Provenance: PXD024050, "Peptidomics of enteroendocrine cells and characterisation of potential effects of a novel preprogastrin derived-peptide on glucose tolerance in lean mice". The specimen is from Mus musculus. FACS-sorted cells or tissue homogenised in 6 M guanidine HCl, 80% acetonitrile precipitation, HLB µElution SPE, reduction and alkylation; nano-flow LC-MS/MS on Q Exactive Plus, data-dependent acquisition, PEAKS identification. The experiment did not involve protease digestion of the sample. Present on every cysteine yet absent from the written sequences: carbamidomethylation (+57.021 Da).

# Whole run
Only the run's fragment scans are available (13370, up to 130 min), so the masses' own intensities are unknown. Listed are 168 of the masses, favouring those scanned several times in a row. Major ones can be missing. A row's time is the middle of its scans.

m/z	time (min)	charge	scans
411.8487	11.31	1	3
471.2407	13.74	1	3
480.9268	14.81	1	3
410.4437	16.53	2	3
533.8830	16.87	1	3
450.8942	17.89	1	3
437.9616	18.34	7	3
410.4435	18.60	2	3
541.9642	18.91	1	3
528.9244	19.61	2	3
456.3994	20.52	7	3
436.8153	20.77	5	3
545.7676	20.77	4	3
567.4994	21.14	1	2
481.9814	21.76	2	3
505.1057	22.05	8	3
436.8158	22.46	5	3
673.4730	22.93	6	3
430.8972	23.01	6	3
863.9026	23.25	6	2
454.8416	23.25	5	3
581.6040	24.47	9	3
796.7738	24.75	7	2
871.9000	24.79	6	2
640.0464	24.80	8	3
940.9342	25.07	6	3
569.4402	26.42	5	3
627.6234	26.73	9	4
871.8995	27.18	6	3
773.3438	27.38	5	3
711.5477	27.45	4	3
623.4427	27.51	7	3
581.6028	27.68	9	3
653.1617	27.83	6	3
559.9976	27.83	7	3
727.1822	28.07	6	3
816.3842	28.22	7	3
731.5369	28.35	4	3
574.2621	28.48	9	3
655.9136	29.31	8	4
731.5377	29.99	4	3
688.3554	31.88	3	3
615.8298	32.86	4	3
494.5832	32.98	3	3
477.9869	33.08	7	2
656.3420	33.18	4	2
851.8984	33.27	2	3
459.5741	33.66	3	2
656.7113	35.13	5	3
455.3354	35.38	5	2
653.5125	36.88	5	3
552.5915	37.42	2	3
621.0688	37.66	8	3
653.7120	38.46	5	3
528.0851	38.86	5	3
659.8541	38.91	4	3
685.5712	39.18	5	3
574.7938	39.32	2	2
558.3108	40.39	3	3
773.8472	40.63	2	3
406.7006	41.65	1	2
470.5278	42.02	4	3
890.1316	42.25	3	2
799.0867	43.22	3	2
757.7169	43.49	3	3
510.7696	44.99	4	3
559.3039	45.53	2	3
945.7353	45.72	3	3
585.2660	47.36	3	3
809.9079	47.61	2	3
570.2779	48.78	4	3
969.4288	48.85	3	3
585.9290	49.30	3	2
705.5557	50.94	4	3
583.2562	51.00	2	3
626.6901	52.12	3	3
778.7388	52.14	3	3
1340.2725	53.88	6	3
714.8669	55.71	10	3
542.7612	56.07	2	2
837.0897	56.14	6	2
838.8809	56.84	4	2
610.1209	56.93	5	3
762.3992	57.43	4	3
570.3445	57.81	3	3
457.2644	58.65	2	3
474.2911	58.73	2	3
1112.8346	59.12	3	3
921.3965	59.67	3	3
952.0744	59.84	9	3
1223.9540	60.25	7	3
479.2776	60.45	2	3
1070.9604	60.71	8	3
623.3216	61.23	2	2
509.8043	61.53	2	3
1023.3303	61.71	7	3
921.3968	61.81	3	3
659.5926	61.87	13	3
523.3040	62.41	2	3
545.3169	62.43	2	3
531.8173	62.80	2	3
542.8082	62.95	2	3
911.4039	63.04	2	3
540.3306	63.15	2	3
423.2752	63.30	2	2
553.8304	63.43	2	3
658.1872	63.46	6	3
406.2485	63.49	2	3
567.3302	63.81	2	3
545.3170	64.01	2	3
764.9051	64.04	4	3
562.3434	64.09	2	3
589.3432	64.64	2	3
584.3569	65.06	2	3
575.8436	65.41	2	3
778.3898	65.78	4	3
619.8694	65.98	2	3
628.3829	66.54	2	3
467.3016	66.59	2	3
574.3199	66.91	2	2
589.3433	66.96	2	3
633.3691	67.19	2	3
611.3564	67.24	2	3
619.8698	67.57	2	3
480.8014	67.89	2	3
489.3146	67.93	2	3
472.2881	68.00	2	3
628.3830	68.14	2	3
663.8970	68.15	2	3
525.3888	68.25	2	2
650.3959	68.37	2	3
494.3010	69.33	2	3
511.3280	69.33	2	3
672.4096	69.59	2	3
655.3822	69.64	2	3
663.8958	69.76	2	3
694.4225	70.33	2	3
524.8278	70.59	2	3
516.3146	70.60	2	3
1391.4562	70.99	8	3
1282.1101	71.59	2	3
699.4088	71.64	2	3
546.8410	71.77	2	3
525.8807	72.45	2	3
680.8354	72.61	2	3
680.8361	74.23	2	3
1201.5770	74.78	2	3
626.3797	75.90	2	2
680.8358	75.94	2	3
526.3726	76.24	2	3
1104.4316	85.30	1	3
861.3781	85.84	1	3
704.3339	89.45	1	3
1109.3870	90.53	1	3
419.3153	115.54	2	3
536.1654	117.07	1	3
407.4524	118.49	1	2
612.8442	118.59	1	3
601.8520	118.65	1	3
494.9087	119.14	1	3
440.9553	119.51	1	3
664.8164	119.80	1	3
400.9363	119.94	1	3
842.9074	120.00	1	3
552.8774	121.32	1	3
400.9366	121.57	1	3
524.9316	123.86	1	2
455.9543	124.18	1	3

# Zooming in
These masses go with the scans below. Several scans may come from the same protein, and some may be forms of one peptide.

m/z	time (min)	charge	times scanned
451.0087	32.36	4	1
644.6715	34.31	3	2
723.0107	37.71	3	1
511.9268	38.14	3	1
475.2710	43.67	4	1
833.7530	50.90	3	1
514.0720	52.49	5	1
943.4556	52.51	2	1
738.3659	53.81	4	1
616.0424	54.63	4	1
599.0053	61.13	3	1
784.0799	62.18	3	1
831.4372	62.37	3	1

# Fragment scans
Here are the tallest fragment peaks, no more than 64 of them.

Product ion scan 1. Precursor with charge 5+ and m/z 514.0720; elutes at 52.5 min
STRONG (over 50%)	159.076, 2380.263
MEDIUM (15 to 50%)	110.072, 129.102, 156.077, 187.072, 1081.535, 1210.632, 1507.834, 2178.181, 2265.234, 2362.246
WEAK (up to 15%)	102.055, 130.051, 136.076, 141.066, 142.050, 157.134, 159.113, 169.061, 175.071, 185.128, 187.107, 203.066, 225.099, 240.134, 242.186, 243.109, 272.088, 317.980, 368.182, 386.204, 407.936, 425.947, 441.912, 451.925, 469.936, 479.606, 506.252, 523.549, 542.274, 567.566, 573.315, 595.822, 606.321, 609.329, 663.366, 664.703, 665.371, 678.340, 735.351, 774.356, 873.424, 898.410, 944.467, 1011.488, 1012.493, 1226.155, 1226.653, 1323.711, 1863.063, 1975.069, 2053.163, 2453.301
Putative peptide: DADSSVEKQVALLKALYGHGQISH (99%)
Peak identities: 156.077: y1+; 243.109: y2+; 678.340: y6+; 735.351: y7+; 368.182: y7++; 898.410: y8+; 1011.488: y9+; 506.252: y9++; 1210.632: y11+; 1323.711: y12+; 441.912: y12+++; 479.606: y13+++; 1507.834: y14+; 1863.063: y17+; 664.703: y18+++; 2178.181: y20+; 2265.234: y21+; 2380.263: y22+; 1226.155: y23++; 187.072: b2+; 225.099: y2-H2O+; 1975.069: y18-NH3+; 2362.246: y22-H2O+; 169.061: b2-H2O+; 159.076: a2+; 157.134: AL-CO internal; 159.113: SV-CO internal; 175.071: SS internal; 185.128: AL internal; 187.107: SV internal; 203.066: DS internal; 242.186: LK internal; 386.204: EKQ internal; 102.055: imm. E; 110.072: imm. H; 136.076: imm. Y; 1012.493: y9+ 13C; 1226.653: y23++ 13C

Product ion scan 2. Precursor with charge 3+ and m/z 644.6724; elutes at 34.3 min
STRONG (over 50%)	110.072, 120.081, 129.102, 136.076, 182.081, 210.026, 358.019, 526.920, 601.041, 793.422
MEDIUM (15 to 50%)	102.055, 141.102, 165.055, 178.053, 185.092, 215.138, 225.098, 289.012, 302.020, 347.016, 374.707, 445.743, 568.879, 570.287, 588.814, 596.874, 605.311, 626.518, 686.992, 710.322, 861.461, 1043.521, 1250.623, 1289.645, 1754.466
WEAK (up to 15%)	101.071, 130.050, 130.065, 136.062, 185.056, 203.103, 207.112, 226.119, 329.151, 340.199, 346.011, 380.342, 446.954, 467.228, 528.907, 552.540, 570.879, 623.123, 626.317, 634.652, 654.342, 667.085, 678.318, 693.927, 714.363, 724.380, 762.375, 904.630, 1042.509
Putative peptide: SHNKVLNPPGGKSSLSFY (45%) / SHNKVLNPPGGKSSISFY (45%)
Peak identities under the best match: 182.081: y1+; 329.151: y2+; 1042.509: y10+; 570.287: y11++; 225.098: b2+; 467.228: b4+; 340.199: b6++; 793.422: b7+; 445.743: b8++; 724.380: y14-H2O++; 110.072: imm. H; 120.081: imm. F; 136.076: imm. Y; 1043.521: y10+ 13C

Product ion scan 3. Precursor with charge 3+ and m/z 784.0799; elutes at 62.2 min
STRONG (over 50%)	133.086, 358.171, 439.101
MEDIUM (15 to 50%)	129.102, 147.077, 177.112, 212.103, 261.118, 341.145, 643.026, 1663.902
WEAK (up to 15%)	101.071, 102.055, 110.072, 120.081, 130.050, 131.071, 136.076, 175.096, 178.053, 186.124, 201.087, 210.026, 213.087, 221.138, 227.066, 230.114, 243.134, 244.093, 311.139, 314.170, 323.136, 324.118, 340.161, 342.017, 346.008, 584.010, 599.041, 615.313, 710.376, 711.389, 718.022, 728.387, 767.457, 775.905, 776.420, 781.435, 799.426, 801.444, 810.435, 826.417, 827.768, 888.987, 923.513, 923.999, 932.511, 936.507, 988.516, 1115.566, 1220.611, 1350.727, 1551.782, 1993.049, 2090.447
Putative peptide: ATGKQELAKYFLAELLSEPNQ (99%)
Peak identities: 147.077: y1+; 261.118: y2+; 358.171: y3+; 1551.782: y13+; 776.420: y13++; 230.114: b3+; 615.313: b6+; 728.387: b7+; 799.426: b8+; 1350.727: b12+; 711.389: b13++; 775.905: b14++; 1663.902: b15+; 888.987: b16++; 932.511: b17++; 1993.049: b18+; 130.050: y1-NH3+; 244.093: y2-NH3+; 340.161: y3-H2O+; 341.145: y3-NH3+; 212.103: b3-H2O+; 710.376: b7-H2O+; 781.435: b8-H2O+; 1220.611: b11-NH3+; 923.513: b17-H2O++; 923.999: b17-NH3++; 988.516: b18-NH3++; 186.124: GK internal; 201.087: AE internal; 243.134: EL internal; 311.139: YF internal; 314.170: ELA internal; 101.071: imm. Q; 102.055: imm. E; 120.081: imm. F; 136.076: imm. Y

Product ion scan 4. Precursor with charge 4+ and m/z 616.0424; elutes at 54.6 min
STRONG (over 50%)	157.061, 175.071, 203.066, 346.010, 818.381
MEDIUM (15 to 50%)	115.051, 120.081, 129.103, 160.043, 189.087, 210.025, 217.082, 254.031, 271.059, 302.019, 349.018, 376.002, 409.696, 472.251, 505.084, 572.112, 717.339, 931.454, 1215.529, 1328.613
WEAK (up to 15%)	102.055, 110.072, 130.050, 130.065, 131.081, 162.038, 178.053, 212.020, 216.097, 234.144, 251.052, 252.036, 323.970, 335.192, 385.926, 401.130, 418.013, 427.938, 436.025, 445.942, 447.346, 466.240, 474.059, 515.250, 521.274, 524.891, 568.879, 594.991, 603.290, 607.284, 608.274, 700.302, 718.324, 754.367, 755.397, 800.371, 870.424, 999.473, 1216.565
Putative peptide: SDSEEDVRALEADLLTNMHTSK (90%)
Peak identities: 234.144: y2+; 335.192: y3+; 472.251: y4+; 603.290: y5+; 717.339: y6+; 818.381: y7+; 409.696: y7++; 466.240: y8++; 203.066: b2+; 129.103: y1-H2O+; 700.302: y6-NH3+; 800.371: y7-H2O+; 401.130: b4-H2O+; 175.071: a2+; 102.055: imm. E; 110.072: imm. H

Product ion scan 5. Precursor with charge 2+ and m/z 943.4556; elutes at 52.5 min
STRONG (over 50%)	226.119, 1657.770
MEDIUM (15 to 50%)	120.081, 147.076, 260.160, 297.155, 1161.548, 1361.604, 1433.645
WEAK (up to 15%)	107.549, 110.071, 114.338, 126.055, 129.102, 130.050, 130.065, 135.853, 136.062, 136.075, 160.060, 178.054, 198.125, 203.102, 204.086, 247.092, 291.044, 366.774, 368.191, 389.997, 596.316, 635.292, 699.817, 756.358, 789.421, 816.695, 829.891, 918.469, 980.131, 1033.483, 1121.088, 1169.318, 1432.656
Putative peptide: DLPQAAEQDEMRLELQ (99%)
Peak identities: 147.076: y1+; 260.160: y2+; 789.421: y6+; 918.469: y7+; 1033.483: y8+; 1161.548: y9+; 1361.604: y11+; 1432.656: y12+; 1657.770: y14+; 130.050: y1-NH3+; 297.155: PQA internal; 368.191: PQAA internal

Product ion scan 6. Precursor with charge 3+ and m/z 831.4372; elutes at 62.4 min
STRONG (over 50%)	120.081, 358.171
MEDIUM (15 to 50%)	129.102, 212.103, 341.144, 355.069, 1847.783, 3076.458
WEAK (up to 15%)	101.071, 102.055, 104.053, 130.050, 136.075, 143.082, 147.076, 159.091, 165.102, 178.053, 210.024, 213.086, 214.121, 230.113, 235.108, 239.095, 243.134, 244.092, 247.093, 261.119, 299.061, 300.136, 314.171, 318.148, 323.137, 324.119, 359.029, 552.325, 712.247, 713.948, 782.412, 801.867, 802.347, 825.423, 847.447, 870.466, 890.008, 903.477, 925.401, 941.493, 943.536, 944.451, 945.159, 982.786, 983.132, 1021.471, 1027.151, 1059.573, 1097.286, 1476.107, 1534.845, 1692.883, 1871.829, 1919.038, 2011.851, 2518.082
Relative to scan 3, this peptide measures about 142.07 Da heavier. Shared peaks include scan 3's y1+, y2+ and y3+. Shifted by that mass: that scan's b7+ to 870.466 (b9+ here), b8+ to 941.493 (b10+ here).
Putative peptide: AAATGKQELAKYFLAELLSEPNQ (90%)
Peak identities: 147.076: y1+; 261.119: y2+; 358.171: y3+; 143.082: b2+; 214.121: b3+; 870.466: b9+; 941.493: b10+; 1692.883: b16+; 903.477: b17++; 1919.038: b18+; 130.050: y1-NH3+; 244.092: y2-NH3+; 341.144: y3-NH3+; 782.412: y7-H2O+; 1059.573: b20-NH3++; 825.423: prec-H2O+++; 212.103: PN internal; 230.113: ATG internal; 243.134: EL internal; 314.171: ELA internal; 101.071: imm. Q; 102.055: imm. E; 120.081: imm. F; 136.075: imm. Y

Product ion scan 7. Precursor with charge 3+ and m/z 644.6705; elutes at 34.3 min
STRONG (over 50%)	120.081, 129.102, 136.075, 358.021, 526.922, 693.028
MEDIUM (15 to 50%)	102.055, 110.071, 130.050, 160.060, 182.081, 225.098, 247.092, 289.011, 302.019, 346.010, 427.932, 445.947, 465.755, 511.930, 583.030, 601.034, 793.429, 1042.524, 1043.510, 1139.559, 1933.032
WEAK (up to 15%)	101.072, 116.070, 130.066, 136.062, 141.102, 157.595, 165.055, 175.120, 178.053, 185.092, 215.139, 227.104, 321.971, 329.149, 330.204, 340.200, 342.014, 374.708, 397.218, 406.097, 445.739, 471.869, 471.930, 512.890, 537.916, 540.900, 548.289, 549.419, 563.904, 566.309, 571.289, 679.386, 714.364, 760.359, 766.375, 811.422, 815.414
Putative peptide: SHNKVLNPPGGKSSLSFY (45%) / SHNKVLNPPGGKSSISFY (45%)
Peak identities under the best match: 182.081: y1+; 329.149: y2+; 1042.524: y10+; 1139.559: y11+; 225.098: b2+; 566.309: b5+; 679.386: b6+; 340.200: b6++; 793.429: b7+; 397.218: b7++; 445.739: b8++; 548.289: b5-H2O+; 110.071: imm. H; 120.081: imm. F; 136.075: imm. Y

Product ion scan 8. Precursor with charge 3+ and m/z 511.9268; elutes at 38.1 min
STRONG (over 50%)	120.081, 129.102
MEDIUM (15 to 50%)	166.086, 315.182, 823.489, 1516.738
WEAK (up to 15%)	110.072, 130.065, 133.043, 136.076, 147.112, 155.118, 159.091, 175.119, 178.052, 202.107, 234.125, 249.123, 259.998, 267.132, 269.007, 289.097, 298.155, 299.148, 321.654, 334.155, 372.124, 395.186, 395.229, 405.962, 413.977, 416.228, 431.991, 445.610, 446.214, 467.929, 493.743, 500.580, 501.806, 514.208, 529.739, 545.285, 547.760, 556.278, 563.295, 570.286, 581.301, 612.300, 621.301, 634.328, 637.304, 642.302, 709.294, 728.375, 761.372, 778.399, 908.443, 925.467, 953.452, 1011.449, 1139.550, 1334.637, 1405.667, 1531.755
Putative peptide: KAGCKNFFWKTF (99%)
Peak identities: 166.086: y1+; 267.132: y2+; 395.229: y3+; 581.301: y4+; 728.375: y5+; 1334.637: y10+; 1405.667: y11+; 545.285: b5+; 953.452: b8+; 1139.550: b9+; 570.286: b9++; 634.328: b10++; 249.123: y2-H2O+; 563.295: y4-H2O+; 120.081: b3-H2O++; 642.302: b6-NH3+; 321.654: b6-NH3++; 395.186: b7-NH3++; 925.467: a8+; 289.097: AGC internal; 416.228: WKT internal; 133.043: imm. C(cam); 159.091: imm. W

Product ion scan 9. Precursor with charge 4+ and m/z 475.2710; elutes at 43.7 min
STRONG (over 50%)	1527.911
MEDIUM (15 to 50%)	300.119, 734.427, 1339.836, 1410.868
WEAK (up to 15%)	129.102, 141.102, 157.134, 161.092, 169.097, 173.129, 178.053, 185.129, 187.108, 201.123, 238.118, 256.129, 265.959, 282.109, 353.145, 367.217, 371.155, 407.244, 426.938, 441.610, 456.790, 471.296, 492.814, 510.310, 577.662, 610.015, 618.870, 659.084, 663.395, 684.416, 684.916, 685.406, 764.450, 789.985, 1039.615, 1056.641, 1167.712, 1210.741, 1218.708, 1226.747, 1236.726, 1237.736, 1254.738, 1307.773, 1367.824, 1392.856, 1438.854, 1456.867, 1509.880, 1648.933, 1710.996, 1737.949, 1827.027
Putative peptide: APSDPRLRQFLQKSLAA (90%)
Peak identities: 161.092: y2+; 1527.911: y13+; 1827.027: y16+; 169.097: b2+; 256.129: b3+; 371.155: b4+; 471.296: y5-H2O+; 238.118: b3-H2O+; 353.145: b4-H2O+; 141.102: a2+; 157.134: LA-CO internal; 173.129: SL-CO internal; 185.129: LA internal; 201.123: SL internal; 282.109: PSD-H2O internal; 300.119: PSD internal

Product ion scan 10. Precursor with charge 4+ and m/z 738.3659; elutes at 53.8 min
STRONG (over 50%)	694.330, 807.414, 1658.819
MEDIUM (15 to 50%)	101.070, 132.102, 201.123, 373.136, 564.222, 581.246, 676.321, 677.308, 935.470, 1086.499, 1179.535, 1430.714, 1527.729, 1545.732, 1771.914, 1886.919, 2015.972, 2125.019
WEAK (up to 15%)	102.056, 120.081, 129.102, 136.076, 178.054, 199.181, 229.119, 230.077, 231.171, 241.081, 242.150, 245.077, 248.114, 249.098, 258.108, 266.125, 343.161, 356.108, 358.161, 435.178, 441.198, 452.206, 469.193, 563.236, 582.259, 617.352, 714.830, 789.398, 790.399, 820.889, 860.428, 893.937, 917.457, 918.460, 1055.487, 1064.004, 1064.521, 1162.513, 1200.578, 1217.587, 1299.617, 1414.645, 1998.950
Putative peptide: QHWEIIQEDILDNVNDKNEKEEVI (99%)
Peak identities: 132.102: y1+; 231.171: y2+; 617.352: y5+; 860.428: y7+; 1217.587: y10+; 1430.714: y12+; 1545.732: y13+; 1658.819: y14+; 1771.914: y15+; 1886.919: y16+; 2015.972: y17+; 266.125: b2+; 452.206: b3+; 581.246: b4+; 694.330: b5+; 807.414: b6+; 935.470: b7+; 1064.521: b8+; 1179.535: b9+; 1200.578: y10-NH3+; 1299.617: y11-NH3+; 1527.729: y13-H2O+; 1998.950: y17-NH3+; 1064.004: y18-NH3++; 248.114: b2-H2O+; 249.098: b2-NH3+; 435.178: b3-NH3+; 563.236: b4-H2O+; 564.222: b4-NH3+; 676.321: b5-H2O+; 677.308: b5-NH3+; 789.398: b6-H2O+; 790.399: b6-NH3+; 917.457: b7-H2O+; 918.460: b7-NH3+; 1162.513: b9-NH3+; 101.070: a1+; 201.123: DI-CO internal; 229.119: DI internal; 230.077: DN internal; 242.150: IQ internal; 245.077: ED internal; 258.108: QE internal; 343.161: LDN internal; 358.161: EDI internal; 373.136: QED internal; 102.056: imm. E

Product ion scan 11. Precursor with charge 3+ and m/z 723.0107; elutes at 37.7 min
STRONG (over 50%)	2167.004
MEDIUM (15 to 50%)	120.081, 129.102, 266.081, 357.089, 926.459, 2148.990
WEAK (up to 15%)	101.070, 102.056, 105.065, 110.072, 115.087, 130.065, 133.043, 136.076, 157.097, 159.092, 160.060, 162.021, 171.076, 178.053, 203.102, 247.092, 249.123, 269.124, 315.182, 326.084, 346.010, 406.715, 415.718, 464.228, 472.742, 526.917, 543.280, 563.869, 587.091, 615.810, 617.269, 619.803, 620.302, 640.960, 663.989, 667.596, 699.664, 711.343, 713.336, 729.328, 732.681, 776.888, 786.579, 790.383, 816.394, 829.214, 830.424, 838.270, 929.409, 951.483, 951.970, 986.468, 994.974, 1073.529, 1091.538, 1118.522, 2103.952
Putative peptide: ERKAGCKNFFWKTFTSC (90%)
Peak identities: 266.081: y2+; 929.409: y7+; 830.424: b7+; 415.718: b7++; 472.742: b8++; 1091.538: b9+; 619.803: b10++; 776.888: b12++; 951.483: b15++; 994.974: b16++; 269.124: b2-NH3+; 406.715: b7-H2O++; 926.459: b8-H2O+; 464.228: b8-NH3++; 1073.529: b9-H2O+; 986.468: b16-NH3++; 102.056: a1+; 2167.004: prec+; 120.081: imm. F; 133.043: imm. C(cam); 159.092: imm. W

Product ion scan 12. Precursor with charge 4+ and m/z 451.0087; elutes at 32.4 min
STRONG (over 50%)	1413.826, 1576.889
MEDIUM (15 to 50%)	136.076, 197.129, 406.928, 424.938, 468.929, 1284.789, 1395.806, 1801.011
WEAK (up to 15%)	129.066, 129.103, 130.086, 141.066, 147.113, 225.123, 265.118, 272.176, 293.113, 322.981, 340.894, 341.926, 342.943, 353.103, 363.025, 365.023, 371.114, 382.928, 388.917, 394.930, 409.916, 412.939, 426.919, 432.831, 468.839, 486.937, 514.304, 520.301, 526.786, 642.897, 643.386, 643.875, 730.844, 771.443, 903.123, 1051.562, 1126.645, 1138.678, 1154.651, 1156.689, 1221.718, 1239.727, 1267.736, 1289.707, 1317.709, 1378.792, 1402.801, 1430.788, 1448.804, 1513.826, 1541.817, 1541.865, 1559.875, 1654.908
Putative peptide: [Gln->pyro-Glu]-QLYENKPRRPYILK (90%)
Peak identities: 147.113: y1+; 1284.789: y10+; 642.897: y10++; 1413.826: y11+; 1576.889: y12+; 225.123: b2+; 1541.817: b12+; 1654.908: b13+; 129.103: y1-H2O+; 130.086: y1-NH3+; 1395.806: y11-H2O+; 1559.875: y12-NH3+; 197.129: a2+; 1513.826: a12+; 1801.011: prec+; 265.118: YE-CO internal; 293.113: YE internal; 136.076: imm. Y

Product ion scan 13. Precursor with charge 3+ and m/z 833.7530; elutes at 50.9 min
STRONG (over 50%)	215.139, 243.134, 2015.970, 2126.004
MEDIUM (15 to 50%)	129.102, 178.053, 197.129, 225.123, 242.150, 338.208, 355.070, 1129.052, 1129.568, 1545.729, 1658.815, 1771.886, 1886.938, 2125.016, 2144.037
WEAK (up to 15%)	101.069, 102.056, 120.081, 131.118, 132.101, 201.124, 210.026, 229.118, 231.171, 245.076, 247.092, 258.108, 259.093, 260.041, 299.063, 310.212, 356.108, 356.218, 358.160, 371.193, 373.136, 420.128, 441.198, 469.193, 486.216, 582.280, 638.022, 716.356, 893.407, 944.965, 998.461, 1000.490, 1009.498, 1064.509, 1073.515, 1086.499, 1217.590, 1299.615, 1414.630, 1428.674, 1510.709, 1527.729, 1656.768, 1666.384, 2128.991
Against scan 10, the neutral mass is about 451.20 Da lighter. The peaks in common include scan 10's y1+, y2+, y10+, y13+, y14+, y15+, y16+ and y17+. Moved by the same mass: scan 10's b5+ to 243.134 (b2+ here), b6+ to 356.218 (b3+ here).
Putative peptide: EIIQEDILDNVNDKNEKEEVI (99%)
Peak identities: 132.101: y1+; 231.171: y2+; 1217.590: y10+; 1545.729: y13+; 1658.815: y14+; 1771.886: y15+; 1886.938: y16+; 2015.970: y17+; 2144.037: y18+; 1129.052: y19++; 243.134: b2+; 356.218: b3+; 1527.729: y13-H2O+; 2126.004: y18-H2O+; 225.123: b2-H2O+; 338.208: b3-H2O+; 102.056: a1+; 215.139: a2+; 201.124: DI-CO internal; 229.118: DI internal; 242.150: IQ internal; 245.076: ED internal; 258.108: QE internal; 259.093: EE internal; 358.160: EDI internal; 371.193: IQE internal; 373.136: QED internal; 486.216: IQED internal; 101.069: imm. Q

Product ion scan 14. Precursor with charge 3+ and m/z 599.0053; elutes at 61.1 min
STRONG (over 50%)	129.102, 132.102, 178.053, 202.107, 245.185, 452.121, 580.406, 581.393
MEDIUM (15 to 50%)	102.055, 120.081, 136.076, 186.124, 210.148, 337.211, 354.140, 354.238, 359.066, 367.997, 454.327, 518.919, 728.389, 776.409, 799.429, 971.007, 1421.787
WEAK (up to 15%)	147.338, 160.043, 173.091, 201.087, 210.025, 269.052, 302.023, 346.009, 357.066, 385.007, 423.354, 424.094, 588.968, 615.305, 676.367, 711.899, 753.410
Against scan 3, the neutral mass is about 555.22 Da lighter. Recurring here: that scan's b6+, b7+ and b8+.
Putative peptide: ATGKQELAKYFLAELL (90%)
Peak identities: 132.102: y1+; 245.185: y2+; 173.091: b2+; 615.305: b6+; 728.389: b7+; 799.429: b8+; 1421.787: b13+; 102.055: imm. E; 120.081: imm. F; 136.076: imm. Y

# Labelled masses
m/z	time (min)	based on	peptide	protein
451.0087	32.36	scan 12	[Gln->pyro-Glu]-QLYENKPRRPYILK	Nts
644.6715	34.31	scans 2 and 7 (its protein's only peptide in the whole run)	SHNKVLNPPGGKSSLSFY (I or L uncertain)	Jpt2 (rests on one peptide)
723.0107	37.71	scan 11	ERKAGCKNFFWKTFTSC	Sst
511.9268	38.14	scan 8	KAGCKNFFWKTF	Sst
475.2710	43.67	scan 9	APSDPRLRQFLQKSLAA	Sst
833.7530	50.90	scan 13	EIIQEDILDNVNDKNEKEEVI	Nts
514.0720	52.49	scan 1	DADSSVEKQVALLKALYGHGQISH	Tac1
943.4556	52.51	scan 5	DLPQAAEQDEMRLELQ	Sst
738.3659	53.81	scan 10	QHWEIIQEDILDNVNDKNEKEEVI	Nts
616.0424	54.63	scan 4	SDSEEDVRALEADLLTNMHTSK	Nts
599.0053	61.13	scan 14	ATGKQELAKYFLAELL	Sst
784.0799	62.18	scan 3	ATGKQELAKYFLAELLSEPNQ	Sst
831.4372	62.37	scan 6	AAATGKQELAKYFLAELLSEPNQ	Sst

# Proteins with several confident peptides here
- Scans 3, 5, 6, 8, 9, 11 and 14: 7 peptides of Somatostatin (Sst, P60041). These scans cover residues 25-62, 72-87 and 100-116 of its 116 residues.
- Scans 4, 10, 12 and 13: 4 peptides of Neurotensin/neuromedin N (Nts, Q9D3P9). These scans cover residues 23-44, 116-139 and 150-163 of its 169 residues.